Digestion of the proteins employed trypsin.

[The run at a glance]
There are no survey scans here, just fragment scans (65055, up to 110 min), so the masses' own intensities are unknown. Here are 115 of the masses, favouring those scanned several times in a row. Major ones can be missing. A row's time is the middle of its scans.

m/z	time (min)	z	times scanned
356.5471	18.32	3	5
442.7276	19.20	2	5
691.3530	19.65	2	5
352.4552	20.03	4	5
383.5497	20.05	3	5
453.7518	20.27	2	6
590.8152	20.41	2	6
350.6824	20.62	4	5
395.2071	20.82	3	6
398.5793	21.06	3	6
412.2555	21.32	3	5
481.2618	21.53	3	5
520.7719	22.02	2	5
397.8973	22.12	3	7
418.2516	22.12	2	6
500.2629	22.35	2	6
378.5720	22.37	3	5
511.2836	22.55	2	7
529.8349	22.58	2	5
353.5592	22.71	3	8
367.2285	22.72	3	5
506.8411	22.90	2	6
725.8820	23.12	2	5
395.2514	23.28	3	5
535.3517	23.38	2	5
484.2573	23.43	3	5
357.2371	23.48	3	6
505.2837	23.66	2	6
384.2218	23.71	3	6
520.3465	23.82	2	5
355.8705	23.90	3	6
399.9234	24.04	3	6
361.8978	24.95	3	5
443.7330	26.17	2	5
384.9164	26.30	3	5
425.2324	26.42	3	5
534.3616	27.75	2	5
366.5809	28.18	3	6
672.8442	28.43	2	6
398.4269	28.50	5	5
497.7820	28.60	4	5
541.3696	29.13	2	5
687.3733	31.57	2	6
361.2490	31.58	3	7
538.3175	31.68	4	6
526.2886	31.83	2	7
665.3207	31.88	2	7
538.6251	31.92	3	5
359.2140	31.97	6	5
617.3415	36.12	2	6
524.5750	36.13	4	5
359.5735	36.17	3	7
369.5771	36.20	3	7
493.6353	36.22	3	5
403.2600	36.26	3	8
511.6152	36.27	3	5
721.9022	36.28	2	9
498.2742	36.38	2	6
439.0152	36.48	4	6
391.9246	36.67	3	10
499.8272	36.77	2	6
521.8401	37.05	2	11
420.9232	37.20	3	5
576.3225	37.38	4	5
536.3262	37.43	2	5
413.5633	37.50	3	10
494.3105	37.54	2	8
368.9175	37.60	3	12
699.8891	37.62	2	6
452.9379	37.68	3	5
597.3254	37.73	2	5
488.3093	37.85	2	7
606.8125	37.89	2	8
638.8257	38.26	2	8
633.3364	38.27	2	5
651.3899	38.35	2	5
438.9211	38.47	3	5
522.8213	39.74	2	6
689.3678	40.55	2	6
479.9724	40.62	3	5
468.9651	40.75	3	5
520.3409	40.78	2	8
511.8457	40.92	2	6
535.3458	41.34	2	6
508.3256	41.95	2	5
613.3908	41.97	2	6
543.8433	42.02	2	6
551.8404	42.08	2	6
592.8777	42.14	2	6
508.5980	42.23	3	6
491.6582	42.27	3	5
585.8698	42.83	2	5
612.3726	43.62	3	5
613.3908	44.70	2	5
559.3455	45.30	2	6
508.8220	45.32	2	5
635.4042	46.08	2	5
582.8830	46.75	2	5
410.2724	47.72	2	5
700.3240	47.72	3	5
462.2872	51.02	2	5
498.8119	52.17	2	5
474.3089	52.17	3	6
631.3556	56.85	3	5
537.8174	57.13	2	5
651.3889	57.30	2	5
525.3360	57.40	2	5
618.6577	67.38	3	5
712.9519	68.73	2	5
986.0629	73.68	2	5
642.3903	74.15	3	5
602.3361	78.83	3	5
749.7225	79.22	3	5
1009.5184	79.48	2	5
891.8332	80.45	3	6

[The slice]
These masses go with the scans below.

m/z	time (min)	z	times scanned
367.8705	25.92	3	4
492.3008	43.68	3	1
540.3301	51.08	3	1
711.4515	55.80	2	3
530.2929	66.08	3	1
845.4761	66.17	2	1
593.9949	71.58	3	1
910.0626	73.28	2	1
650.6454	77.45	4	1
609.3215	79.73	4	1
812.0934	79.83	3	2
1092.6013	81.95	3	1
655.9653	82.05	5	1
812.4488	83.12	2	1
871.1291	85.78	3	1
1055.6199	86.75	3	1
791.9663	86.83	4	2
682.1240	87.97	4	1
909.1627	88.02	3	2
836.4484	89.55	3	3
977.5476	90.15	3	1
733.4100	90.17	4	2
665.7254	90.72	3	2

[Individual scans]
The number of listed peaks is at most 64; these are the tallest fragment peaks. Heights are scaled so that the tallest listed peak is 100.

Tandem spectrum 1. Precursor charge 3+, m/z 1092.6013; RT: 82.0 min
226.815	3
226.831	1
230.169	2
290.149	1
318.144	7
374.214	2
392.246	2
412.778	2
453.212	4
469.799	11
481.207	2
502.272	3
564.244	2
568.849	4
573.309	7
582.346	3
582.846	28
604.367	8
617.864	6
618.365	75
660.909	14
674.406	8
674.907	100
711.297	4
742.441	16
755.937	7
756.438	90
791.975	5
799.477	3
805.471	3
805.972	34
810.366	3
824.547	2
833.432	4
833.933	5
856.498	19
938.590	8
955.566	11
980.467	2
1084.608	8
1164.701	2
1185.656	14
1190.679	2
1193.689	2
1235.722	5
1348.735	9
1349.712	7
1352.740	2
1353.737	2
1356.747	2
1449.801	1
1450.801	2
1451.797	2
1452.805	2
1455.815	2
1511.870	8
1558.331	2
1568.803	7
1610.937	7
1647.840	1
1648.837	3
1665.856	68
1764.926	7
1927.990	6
Labelled peaks:
374.214,y3
502.272,y4
573.309,y5
799.477,y7
856.498,y8
955.566,y9
1084.608,y10
1185.656,y11
1568.803,y14
1665.856,y15
833.432,y15++
1764.926,y16
1927.990,y17
392.246,b1
824.547,b2
412.778,b2++
938.590,b3
469.799,b3++
582.846,b5++
1235.722,b6
618.365,b6++
674.907,b7++
1511.870,b8
756.438,b8++
1610.937,b9
805.972,b9++
1451.797,b21++
1647.840,y15-H2O
1648.837,y15-NH3
318.144,int PGY
481.207,int PGYY
711.297,int PGYYTE
833.933,y15++ M+1
Possible identities: {"[TMTpro]-SK[TMTpro]NPEAIYVPGYYTEVGLIAQQAR": 0.99}

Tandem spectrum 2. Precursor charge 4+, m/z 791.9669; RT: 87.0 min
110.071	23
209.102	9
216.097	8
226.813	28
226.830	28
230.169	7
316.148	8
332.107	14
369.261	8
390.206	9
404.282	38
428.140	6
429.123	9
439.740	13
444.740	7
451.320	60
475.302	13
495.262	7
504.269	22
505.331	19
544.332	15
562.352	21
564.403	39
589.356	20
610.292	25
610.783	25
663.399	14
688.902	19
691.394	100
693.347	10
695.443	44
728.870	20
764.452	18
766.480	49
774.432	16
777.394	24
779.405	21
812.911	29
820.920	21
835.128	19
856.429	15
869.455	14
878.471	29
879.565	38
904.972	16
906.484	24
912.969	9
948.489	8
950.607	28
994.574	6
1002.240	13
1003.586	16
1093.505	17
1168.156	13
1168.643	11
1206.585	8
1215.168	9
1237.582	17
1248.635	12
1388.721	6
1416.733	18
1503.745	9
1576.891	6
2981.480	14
Labelled peaks:
1576.891,y11
994.574,y15++
369.261,b1++
475.302,b3++
589.356,b5++
688.902,b7++
544.332,y6-H2O++
Possible identities: {"[TMTpro]-K[TMTpro]PDLDAQLVAESIAQQLEK[TMTpro]R": 0.90}

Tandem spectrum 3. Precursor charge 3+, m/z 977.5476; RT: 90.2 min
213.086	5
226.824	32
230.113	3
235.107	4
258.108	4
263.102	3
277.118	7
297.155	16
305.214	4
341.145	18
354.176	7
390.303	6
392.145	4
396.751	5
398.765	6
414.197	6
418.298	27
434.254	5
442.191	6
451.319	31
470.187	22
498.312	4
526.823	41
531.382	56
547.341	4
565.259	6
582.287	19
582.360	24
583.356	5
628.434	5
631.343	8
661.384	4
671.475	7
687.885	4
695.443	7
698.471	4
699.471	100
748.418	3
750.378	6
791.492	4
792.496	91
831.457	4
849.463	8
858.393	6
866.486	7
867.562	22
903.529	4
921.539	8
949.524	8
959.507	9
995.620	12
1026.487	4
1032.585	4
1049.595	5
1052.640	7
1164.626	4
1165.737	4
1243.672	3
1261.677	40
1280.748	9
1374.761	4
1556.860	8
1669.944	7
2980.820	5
Labelled peaks:
451.319,y1
582.360,y2
695.443,y3
792.496,y4
396.751,y4++
921.539,y5
1049.595,y6
1164.626,y7
1261.677,y8
631.343,y8++
1374.761,y9
687.885,y9++
418.298,b1
531.382,b2
628.434,b3
699.471,b4
867.562,b6
995.620,b7
1052.640,b8
1280.748,b10
1556.860,b12
1669.944,b13
903.529,y5-H2O
1243.672,y8-H2O
959.507,y14-H2O++
390.303,a1
671.475,a4
213.086,int PD
230.113,int QE-CO
235.107,int DF-CO
258.108,int QE
263.102,int DF
277.118,int FE
297.155,int PAQ
341.145,int PDQ
354.176,int PAQG
392.145,int DFE
414.197,int QGLD
470.187,int PDQE
582.287,int PAQGLD
305.214,tag ion
Possible identities: {"[TMTpro]-ILPAPAQGLDFELPDQEPLMK[TMTpro]": 0.99}

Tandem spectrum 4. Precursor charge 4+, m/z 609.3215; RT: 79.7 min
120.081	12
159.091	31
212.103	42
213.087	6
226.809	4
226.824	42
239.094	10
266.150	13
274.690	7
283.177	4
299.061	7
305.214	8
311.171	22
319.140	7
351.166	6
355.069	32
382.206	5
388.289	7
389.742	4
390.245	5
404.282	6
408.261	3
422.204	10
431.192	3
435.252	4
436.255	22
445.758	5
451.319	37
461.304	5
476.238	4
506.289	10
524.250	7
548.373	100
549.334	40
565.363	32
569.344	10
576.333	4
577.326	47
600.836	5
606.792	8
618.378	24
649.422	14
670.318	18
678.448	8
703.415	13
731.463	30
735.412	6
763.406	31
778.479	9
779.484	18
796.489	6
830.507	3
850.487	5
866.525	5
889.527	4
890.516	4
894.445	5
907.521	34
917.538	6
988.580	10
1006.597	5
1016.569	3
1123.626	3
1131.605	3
Labelled peaks:
451.319,y1
565.363,y2
678.448,y3
866.525,y5
1123.626,y7
506.289,b3
577.326,b4
763.406,b5
894.445,b6
549.334,a4
735.412,a5
319.140,int GNF
120.081,immonium F
159.091,immonium W
305.214,tag ion
Possible identities: {"[TMTpro]-SGGAWMGNFVEQSTLNK[TMTpro]": 0.99}

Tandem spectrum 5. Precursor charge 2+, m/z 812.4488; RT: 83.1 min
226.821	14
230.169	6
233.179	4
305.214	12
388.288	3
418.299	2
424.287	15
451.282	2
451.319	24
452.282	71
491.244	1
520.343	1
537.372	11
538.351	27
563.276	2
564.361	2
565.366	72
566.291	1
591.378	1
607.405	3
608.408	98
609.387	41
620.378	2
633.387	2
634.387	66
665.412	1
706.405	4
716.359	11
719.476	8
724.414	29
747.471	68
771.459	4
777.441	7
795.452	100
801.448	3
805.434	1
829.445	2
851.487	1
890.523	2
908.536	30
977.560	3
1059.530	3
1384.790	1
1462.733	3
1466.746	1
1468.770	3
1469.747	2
Labelled peaks:
451.319,y1
538.351,y2
609.387,y3
724.414,y4
795.452,y5
908.536,y6
1059.530,y7
452.282,b1
565.366,b2
716.359,b3
829.445,b4
520.343,y2-H2O
591.378,y3-H2O
706.405,y4-H2O
777.441,y5-H2O
890.523,y6-H2O
424.287,a1
537.372,a2
801.448,a4
305.214,tag ion
Possible identities: {"[TMTpro]-FIC[Trioxidation]IADASK[TMTpro]": 0.90}

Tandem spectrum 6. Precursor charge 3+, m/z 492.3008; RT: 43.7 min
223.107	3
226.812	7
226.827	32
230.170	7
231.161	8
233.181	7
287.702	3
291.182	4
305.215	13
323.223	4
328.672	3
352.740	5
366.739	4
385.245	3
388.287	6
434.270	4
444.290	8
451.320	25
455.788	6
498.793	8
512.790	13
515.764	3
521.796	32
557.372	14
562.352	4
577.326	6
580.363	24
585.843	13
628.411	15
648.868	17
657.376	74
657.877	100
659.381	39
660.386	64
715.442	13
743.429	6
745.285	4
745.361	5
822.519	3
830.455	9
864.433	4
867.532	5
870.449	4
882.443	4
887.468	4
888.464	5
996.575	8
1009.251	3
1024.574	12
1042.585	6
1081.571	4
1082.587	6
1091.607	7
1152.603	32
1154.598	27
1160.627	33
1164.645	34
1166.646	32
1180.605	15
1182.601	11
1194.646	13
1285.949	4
Labelled peaks:
451.320,y1
580.363,y2
743.429,y3
830.455,y4
231.161,b1++
287.702,b2++
323.223,b3++
366.739,b4++
1024.574,b6
512.790,b6++
562.352,y2-H2O
996.575,y6-H2O
498.793,y6-H2O++
557.372,b2-NH3
628.411,b3-NH3
715.442,b4-NH3
305.215,tag ion
Possible identities: {"[TMTpro]-RLASYEK[TMTpro]": 0.99}

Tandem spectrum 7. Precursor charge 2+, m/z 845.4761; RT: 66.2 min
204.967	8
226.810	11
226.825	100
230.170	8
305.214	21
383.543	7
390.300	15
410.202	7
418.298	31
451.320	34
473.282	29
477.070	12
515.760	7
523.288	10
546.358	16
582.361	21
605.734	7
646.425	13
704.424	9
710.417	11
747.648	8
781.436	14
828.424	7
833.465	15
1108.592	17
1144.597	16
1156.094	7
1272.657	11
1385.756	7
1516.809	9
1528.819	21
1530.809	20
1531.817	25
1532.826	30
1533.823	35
Labelled peaks:
451.320,y1
582.361,y2
710.417,y3
1144.597,y7
1272.657,y8
418.298,b1
546.358,b2
704.424,b4
833.465,b5
1108.592,b7
390.300,a1
305.214,tag ion
Possible identities: {"[TMTpro]-LQGTEFQMK[TMTpro]": 0.99}

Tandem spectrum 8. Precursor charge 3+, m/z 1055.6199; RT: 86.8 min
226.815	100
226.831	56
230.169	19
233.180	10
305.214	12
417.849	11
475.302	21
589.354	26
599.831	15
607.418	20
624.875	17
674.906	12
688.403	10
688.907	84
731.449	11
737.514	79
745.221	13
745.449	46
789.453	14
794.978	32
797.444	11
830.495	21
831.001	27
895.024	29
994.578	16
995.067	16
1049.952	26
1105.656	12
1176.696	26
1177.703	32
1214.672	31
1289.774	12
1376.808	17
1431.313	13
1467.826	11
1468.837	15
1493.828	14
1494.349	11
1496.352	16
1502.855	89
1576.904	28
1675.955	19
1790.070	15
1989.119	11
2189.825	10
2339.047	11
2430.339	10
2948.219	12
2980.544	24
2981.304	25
The same neutral mass as scan 2, in a different charge state and at about the same time. Shared peaks include scan 2's b3++, b5++, b7++, y11 and y15++.
Labelled peaks:
607.418,y2
1105.656,y6
1176.696,y7
1289.774,y8
1576.904,y11
1675.955,y12
994.578,y15++
1214.672,y19++
737.514,b1
475.302,b3++
1177.703,b5
589.354,b5++
624.875,b6++
1376.808,b7
688.907,b7++
745.449,b8++
794.978,b9++
830.495,b10++
895.024,b11++
1989.119,b13
995.067,b13++
1049.952,p-NH3+++
305.214,tag ion
831.001,b10++ M+1
Possible identities: {"[TMTpro]-K[TMTpro]PDLDAQLVAESIAQQLEK[TMTpro]R": 0.99}

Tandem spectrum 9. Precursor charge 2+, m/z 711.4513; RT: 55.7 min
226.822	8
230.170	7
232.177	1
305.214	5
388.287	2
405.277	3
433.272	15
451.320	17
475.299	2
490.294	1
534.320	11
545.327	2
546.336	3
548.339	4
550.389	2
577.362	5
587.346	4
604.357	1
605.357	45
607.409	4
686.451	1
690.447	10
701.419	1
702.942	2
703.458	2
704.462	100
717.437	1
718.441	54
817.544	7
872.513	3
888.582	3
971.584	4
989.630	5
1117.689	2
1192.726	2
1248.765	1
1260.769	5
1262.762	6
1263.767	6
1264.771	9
Labelled peaks:
451.320,y1
550.389,y2
607.409,y3
704.462,y4
817.544,y5
888.582,y6
989.630,y7
433.272,b1
534.320,b2
605.357,b3
718.441,b4
872.513,b6
971.584,b7
686.451,y4-H2O
587.346,b3-H2O
701.419,b4-NH3
405.277,a1
577.362,a3
690.447,a4
702.942,p-NH3++
305.214,tag ion
Possible identities: {"[TMTpro]-QTAIPGVK[TMTpro]": 0.99}

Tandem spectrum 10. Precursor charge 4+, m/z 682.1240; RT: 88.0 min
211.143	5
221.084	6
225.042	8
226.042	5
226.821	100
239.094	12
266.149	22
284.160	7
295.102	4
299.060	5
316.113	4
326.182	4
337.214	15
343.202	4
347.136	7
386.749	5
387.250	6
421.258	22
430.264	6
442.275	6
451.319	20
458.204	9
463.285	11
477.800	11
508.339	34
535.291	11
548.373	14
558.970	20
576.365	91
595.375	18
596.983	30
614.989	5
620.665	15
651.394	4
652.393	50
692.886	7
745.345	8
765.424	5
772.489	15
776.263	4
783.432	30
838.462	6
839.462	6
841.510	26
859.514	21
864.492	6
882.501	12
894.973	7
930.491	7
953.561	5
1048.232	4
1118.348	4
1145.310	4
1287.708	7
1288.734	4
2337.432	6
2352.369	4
Labelled peaks:
451.319,y1
508.339,y2
595.375,y3
652.393,y4
783.432,y5
882.501,y6
463.285,b2
576.365,b3
772.489,b5
859.514,b6
1287.708,b10
765.424,y5-H2O
864.492,y6-H2O
841.510,b6-H2O
548.373,a3
211.143,int LP
266.149,int PVS-H2O
284.160,int PVS
316.113,int AED
347.136,int SC[Carbamidomethyl]V
458.204,int PLSC[Carbamidomethyl]
Possible identities: {"[TMTpro]-TGLPVSIAEDPLSC[Carbamidomethyl]VVMGSGK[TMTpro]": 0.99}

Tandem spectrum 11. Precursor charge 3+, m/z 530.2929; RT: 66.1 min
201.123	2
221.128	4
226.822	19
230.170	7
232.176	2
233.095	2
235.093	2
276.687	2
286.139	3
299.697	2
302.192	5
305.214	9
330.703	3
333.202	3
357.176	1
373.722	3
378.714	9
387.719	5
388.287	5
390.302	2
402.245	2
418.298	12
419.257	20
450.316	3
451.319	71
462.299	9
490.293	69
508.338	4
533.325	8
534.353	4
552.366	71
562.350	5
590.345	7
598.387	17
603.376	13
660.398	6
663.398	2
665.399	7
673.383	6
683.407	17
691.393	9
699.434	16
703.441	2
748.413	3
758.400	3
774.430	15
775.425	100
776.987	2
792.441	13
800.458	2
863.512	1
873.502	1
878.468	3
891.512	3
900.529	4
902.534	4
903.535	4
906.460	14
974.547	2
Labelled peaks:
451.319,y1
552.366,y2
276.687,y2++
683.407,y3
419.257,b1
490.293,b2
603.376,b3
660.398,b4
775.425,b5
906.460,b6
534.353,y2-H2O
665.399,y3-H2O
333.202,y3-H2O++
758.400,b5-NH3
462.299,a2
878.468,a6
233.095,int MT
286.139,int LGD
357.176,int ALGD
305.214,tag ion
Possible identities: {"[TMTpro]-NALGDMMTK[TMTpro]": 0.99}

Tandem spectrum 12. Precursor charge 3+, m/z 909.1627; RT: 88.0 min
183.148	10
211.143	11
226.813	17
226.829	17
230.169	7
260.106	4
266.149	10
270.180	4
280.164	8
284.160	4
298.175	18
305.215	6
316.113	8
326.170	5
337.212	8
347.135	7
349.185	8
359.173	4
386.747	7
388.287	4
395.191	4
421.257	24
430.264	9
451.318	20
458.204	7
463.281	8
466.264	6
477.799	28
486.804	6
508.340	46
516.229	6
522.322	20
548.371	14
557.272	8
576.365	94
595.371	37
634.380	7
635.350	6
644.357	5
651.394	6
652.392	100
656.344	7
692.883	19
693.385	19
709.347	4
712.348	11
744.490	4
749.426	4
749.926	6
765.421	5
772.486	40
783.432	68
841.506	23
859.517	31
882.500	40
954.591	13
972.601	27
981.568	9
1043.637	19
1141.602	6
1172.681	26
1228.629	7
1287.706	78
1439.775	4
Same neutral mass as scan 10, in a different charge state and at about the same time. Recurring here: that scan's b6, b10, y1, y2, y3, y4, y5 and y6.
Labelled peaks:
451.318,y1
508.340,y2
595.371,y3
652.392,y4
783.432,y5
882.500,y6
981.568,y7
1141.602,y8
1228.629,y9
463.281,b2
576.365,b3
772.486,b5
859.517,b6
972.601,b7
1043.637,b8
1172.681,b9
1287.706,b10
634.380,y4-H2O
765.421,y5-H2O
841.506,b6-H2O
954.591,b7-H2O
548.371,a3
744.490,a5
183.148,int LP-CO
211.143,int LP
260.106,int C[Carbamidomethyl]V
266.149,int PVS-H2O
280.164,int PLS-H2O
284.160,int PVS
298.175,int PLS
316.113,int AED
326.170,int DPL
347.135,int SC[Carbamidomethyl]V
359.173,int C[Carbamidomethyl]VV
458.204,int PLSC[Carbamidomethyl]
557.272,int PLSC[Carbamidomethyl]V
656.344,int PLSC[Carbamidomethyl]VV
305.215,tag ion
Possible identities: {"[TMTpro]-TGLPVSIAEDPLSC[Carbamidomethyl]VVMGSGK[TMTpro]": 0.99}

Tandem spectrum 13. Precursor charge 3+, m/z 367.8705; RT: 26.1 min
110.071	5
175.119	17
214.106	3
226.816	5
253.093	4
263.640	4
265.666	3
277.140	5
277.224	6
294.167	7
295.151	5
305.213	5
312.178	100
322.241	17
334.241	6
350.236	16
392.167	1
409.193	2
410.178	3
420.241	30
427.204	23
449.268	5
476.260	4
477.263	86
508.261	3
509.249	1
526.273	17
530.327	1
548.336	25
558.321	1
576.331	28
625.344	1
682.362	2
Labelled peaks:
175.119,y1
312.178,y2
427.204,y3
214.106,y3++
526.273,y4
263.640,y4++
625.344,y5
682.362,y6
420.241,b1
477.263,b2
576.331,b3
294.167,y2-H2O
295.151,y2-NH3
409.193,y3-H2O
410.178,y3-NH3
508.261,y4-H2O
509.249,y4-NH3
558.321,b3-H2O
449.268,a2
548.336,a3
253.093,int DH
110.071,immonium H
305.213,tag ion
Possible identities: {"[TMTpro]-DGVVDHR": 0.99}

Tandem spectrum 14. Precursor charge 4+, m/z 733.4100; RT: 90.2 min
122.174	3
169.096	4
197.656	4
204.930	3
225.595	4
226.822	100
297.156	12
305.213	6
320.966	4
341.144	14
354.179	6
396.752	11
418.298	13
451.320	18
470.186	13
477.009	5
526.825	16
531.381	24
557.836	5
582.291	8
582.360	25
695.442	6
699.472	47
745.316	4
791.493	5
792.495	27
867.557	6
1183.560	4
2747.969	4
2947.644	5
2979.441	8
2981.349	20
Same neutral mass as scan 3, at another charge and at about the same time. Shared peaks include that scan's b2, b4, b6, y1, y2, y3, y4 and y4++.
Labelled peaks:
451.320,y1
582.360,y2
695.442,y3
792.495,y4
396.752,y4++
418.298,b1
531.381,b2
699.472,b4
867.557,b6
169.096,int PA
297.156,int PAQ
341.144,int PDQ
354.179,int PAQG
470.186,int PDQE
582.291,int PAQGLD
305.213,tag ion
Possible identities: {"[TMTpro]-ILPAPAQGLDFELPDQEPLMK[TMTpro]": 0.90}

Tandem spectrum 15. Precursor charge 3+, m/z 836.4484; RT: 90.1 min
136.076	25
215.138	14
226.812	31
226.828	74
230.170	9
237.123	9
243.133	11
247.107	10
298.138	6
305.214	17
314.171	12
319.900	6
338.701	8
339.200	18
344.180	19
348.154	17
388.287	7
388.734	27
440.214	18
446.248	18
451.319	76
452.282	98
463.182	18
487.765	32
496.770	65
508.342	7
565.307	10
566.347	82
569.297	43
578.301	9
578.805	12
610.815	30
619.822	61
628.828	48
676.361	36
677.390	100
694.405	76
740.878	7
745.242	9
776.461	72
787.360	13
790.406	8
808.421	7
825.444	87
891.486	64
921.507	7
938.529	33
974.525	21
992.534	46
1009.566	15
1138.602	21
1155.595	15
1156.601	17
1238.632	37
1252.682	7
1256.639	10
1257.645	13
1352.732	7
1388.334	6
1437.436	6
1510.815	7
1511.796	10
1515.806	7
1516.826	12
Labelled peaks:
451.319,y1
566.347,y2
694.405,y3
825.444,y4
938.529,y5
1009.566,y6
1138.602,y7
1352.732,y9
1515.806,y10
452.282,b1
677.390,b4
776.461,b5
891.486,b6
992.534,b7
1155.595,b8
1256.639,b9
338.701,y3-H2O++
808.421,y4-NH3
921.507,y5-NH3
496.770,y6-NH3++
974.525,b7-H2O
1238.632,b9-H2O
215.138,int TI
243.133,int IE
314.171,int IEA
344.180,int TIE
440.214,int PGAVD
136.076,immonium Y
305.214,tag ion
1156.601,b8 M+1
1257.645,b9 M+1
Possible identities: {"[TMTpro]-FPGAVDTYTIEALMQDK[TMTpro]": 0.99}

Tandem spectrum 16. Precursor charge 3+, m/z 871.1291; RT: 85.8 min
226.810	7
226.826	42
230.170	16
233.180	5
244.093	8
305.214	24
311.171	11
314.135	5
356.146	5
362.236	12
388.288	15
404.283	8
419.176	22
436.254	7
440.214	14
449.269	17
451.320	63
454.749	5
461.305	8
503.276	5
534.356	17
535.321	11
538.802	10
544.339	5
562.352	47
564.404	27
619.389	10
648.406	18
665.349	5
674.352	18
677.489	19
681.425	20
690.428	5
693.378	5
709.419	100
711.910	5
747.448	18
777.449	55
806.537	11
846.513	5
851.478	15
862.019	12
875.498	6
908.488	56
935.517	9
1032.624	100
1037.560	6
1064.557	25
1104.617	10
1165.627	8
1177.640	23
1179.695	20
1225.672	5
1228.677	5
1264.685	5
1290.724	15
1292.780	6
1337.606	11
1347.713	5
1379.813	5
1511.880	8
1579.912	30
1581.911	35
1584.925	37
Labelled peaks:
419.176,y4
851.478,y5
1037.560,y6
1165.627,y8
1264.685,y9
436.254,b1
535.321,b2
648.406,b3
777.449,b4
908.488,b5
1104.617,b7
305.214,tag ion
Possible identities: {"[TMTpro]-MVIEMPVNEVGAWK[TMTpro]PSES": 0.99}
Probable second peptide in the scan: [TMTpro]-GSLFPEELLK[TMTpro], charge 2, m/z 871.02; its peaks: b2 449.269, y1 451.320, b3 562.352, y2 564.404, y3 677.489, b4 709.419, b6 935.517, y6 1032.624, b7 1064.557, b8 1177.640, y7 1179.695, b9 1290.724, y8 1292.780, y9 1379.813

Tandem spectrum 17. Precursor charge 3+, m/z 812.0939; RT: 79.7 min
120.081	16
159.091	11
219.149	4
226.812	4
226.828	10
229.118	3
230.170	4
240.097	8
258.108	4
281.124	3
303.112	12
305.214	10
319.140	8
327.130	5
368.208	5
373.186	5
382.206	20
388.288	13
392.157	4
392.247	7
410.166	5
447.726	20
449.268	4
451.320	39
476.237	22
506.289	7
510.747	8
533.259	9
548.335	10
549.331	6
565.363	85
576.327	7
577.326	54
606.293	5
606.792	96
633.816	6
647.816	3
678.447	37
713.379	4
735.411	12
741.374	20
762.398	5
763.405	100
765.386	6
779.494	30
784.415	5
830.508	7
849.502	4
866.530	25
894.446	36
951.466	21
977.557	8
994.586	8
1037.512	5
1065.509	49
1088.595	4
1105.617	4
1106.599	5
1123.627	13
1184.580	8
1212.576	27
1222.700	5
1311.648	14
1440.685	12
Same neutral mass as scan 4, in a different charge state and at about the same time. The peaks in common include that scan's b4, b5, b6, y1, y2, y3, y5 and y7.
Labelled peaks:
451.320,y1
565.363,y2
678.447,y3
779.494,y4
866.530,y5
994.586,y6
1123.627,y7
1222.700,y8
392.247,b1
449.268,b2
506.289,b3
577.326,b4
763.405,b5
894.446,b6
951.466,b7
1065.509,b8
1212.576,b9
1311.648,b10
1440.685,b11
548.335,y2-NH3
849.502,y5-NH3
977.557,y6-NH3
1105.617,y7-H2O
1106.599,y7-NH3
762.398,y11-NH3++
549.331,a4
735.411,a5
1037.512,a8
1184.580,a9
229.118,int VE
240.097,int EQ-H2O
258.108,int EQ
303.112,int MGN
319.140,int GNF
120.081,immonium F
159.091,immonium W
305.214,tag ion
Possible identities: {"[TMTpro]-SGGAWMGNFVEQSTLNK[TMTpro]": 0.99}

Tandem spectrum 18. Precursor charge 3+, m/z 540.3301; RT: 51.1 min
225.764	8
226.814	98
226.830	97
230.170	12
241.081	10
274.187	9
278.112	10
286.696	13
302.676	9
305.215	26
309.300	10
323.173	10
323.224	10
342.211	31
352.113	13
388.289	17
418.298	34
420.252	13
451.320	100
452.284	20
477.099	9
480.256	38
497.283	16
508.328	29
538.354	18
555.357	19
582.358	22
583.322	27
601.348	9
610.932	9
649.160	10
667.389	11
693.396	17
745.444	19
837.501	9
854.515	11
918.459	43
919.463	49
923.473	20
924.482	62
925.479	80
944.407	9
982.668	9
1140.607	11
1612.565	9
Labelled peaks:
451.320,y1
538.354,y2
667.389,y3
837.501,y5
601.348,y8++
418.298,b1
555.357,b2
342.211,b3++
420.252,b5++
305.215,tag ion
Possible identities: {"[TMTpro]-LHQVGLESK[TMTpro]": 0.99}

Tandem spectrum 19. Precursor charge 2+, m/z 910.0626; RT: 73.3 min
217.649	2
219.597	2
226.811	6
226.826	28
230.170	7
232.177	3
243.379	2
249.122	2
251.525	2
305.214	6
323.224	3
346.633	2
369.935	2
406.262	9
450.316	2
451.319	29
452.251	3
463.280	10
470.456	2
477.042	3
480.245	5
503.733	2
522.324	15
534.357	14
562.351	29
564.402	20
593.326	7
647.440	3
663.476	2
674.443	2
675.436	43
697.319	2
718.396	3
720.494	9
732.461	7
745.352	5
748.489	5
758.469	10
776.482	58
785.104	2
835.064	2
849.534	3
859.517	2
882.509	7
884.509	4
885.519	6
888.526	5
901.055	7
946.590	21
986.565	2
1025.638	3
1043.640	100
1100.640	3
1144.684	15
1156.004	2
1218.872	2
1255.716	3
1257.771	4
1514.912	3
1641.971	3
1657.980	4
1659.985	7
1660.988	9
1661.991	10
Labelled peaks:
451.319,y1
564.402,y2
663.476,y3
720.494,y4
849.534,y5
946.590,y6
1043.640,y7
522.324,y7++
1144.684,y8
1257.771,y9
406.262,b1
463.280,b2
562.351,b3
675.436,b4
776.482,b5
1255.716,b10
1025.638,y7-H2O
758.469,b5-H2O
534.357,a3
647.440,a4
748.489,a5
901.055,p-H2O++
480.245,int PPEGV
593.326,int PPEGVL
305.214,tag ion
Possible identities: {"[TMTpro]-TGVLTPPEGVLK[TMTpro]": 0.99}

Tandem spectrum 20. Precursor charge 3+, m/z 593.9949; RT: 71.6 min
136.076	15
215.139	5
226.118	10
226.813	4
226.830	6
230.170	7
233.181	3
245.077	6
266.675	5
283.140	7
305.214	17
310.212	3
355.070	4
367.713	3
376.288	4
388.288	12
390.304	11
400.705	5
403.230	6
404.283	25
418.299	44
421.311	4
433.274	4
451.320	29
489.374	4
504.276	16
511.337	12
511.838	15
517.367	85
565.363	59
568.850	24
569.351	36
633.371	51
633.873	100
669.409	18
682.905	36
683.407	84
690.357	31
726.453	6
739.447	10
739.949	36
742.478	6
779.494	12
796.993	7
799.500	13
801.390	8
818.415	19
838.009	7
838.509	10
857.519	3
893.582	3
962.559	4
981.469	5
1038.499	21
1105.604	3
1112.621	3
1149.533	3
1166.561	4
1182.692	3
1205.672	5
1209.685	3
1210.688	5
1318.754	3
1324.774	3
Labelled peaks:
403.230,y3
504.276,y4
690.357,y5
818.415,y6
981.469,y7
1038.499,y8
1166.561,y9
418.299,b1
517.367,b2
742.478,b4
799.500,b5
962.559,b6
801.390,y6-NH3
400.705,y6-H2O++
1149.533,y9-NH3
390.304,a1
489.374,a2
283.140,int PQG
136.076,immonium Y
305.214,tag ion
Possible identities: {"[TMTpro]-IVPQGYQWTVER": 0.99}

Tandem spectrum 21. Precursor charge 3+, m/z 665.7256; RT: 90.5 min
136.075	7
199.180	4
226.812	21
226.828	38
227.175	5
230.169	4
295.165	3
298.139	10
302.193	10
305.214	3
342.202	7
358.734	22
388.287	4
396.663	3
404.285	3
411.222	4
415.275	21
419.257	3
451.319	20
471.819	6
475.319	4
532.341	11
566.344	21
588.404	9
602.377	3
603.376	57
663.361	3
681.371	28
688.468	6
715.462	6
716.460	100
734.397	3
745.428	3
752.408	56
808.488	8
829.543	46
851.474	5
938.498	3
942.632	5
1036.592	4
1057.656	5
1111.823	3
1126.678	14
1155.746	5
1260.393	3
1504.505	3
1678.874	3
Labelled peaks:
451.319,y1
566.344,y2
681.371,y3
752.408,y4
851.474,y5
419.257,b1
532.341,b2
603.376,b3
716.460,b4
829.543,b5
942.632,b6
1057.656,b7
663.361,y3-H2O
734.397,y4-H2O
1126.678,b8-H2O
688.468,a4
199.180,int LL-CO
227.175,int LL
342.202,int LLD
305.214,tag ion
Possible identities: {"[TMTpro]-NLALLLDSVAN[Deamidated]DK[TMTpro]": 0.99}

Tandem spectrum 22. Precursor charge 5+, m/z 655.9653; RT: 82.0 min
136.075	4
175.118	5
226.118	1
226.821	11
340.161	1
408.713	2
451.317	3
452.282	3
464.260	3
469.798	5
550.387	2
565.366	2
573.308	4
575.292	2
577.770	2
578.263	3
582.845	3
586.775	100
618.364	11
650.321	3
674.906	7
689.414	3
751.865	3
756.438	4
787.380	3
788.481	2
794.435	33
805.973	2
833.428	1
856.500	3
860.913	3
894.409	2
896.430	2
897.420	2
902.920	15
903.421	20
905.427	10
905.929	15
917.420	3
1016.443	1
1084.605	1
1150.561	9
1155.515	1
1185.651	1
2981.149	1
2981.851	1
Same neutral mass as scan 1, in a different charge state and at about the same time. Shared peaks include that scan's b7++, b8++, b9++, y5, y8, y10, y11 and y15++.
Labelled peaks:
175.118,y1
573.308,y5
856.500,y8
1084.605,y10
1185.651,y11
833.428,y15++
469.798,b3++
582.845,b5++
618.364,b6++
674.906,b7++
756.438,b8++
805.973,b9++
136.075,immonium Y
Possible identities: {"[TMTpro]-SK[TMTpro]NPEAIYVPGYYTEVGLIAQQAR": 0.90}

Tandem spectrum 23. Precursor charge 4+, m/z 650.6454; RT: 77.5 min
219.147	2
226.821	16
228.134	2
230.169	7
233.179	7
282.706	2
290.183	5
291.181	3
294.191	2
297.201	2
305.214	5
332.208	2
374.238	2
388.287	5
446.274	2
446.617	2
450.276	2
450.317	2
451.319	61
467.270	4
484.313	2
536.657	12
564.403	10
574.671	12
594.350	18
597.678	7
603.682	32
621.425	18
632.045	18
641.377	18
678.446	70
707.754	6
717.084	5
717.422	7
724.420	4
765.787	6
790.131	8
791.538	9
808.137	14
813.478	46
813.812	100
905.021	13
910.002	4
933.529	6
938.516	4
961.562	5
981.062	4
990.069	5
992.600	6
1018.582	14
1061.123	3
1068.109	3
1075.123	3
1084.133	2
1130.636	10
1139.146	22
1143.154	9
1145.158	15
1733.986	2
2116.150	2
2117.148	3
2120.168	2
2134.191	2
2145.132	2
Labelled peaks:
451.319,y1
564.403,y2
282.706,y2++
621.425,y3
678.446,y4
992.600,y7
933.529,b5
467.270,b5++
536.657,b8+++
574.671,b9+++
905.021,b10++
603.682,b10+++
961.562,b11++
641.377,b11+++
990.069,b12++
1018.582,b13++
1075.123,b14++
717.084,b14+++
981.062,b12-H2O++
228.134,int LGG
305.214,tag ion
717.422,b14+++ M+1
Possible identities: {"[TMTpro]-TRELEK[TMTpro]LENSLGGIK[TMTpro]": 0.99}

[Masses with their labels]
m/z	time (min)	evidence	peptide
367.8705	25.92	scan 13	[TMTpro]-DGVVDHR
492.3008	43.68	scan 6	[TMTpro]-RLASYEK[TMTpro]
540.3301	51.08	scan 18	[TMTpro]-LHQVGLESK[TMTpro]
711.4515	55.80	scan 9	[TMTpro]-QTAIPGVK[TMTpro]
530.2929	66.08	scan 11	[TMTpro]-NALGDMMTK[TMTpro]
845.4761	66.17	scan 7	[TMTpro]-LQGTEFQMK[TMTpro]
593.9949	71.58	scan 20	[TMTpro]-IVPQGYQWTVER
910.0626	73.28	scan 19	[TMTpro]-TGVLTPPEGVLK[TMTpro]
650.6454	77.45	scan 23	[TMTpro]-TRELEK[TMTpro]LENSLGGIK[TMTpro]
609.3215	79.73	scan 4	[TMTpro]-SGGAWMGNFVEQSTLNK[TMTpro]
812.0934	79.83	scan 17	[TMTpro]-SGGAWMGNFVEQSTLNK[TMTpro]
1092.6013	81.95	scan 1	[TMTpro]-SK[TMTpro]NPEAIYVPGYYTEVGLIAQQAR
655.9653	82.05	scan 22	[TMTpro]-SK[TMTpro]NPEAIYVPGYYTEVGLIAQQAR
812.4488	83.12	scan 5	[TMTpro]-FIC[Trioxidation]IADASK[TMTpro]
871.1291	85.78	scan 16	[TMTpro]-MVIEMPVNEVGAWK[TMTpro]PSES
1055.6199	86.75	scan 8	[TMTpro]-K[TMTpro]PDLDAQLVAESIAQQLEK[TMTpro]R
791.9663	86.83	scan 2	[TMTpro]-K[TMTpro]PDLDAQLVAESIAQQLEK[TMTpro]R
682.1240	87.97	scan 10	[TMTpro]-TGLPVSIAEDPLSC[Carbamidomethyl]VVMGSGK[TMTpro]
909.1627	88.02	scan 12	[TMTpro]-TGLPVSIAEDPLSC[Carbamidomethyl]VVMGSGK[TMTpro]
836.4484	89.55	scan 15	[TMTpro]-FPGAVDTYTIEALMQDK[TMTpro]
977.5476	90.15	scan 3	[TMTpro]-ILPAPAQGLDFELPDQEPLMK[TMTpro]
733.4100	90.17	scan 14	[TMTpro]-ILPAPAQGLDFELPDQEPLMK[TMTpro]
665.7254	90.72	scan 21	[TMTpro]-NLALLLDSVAN[Deamidated]DK[TMTpro]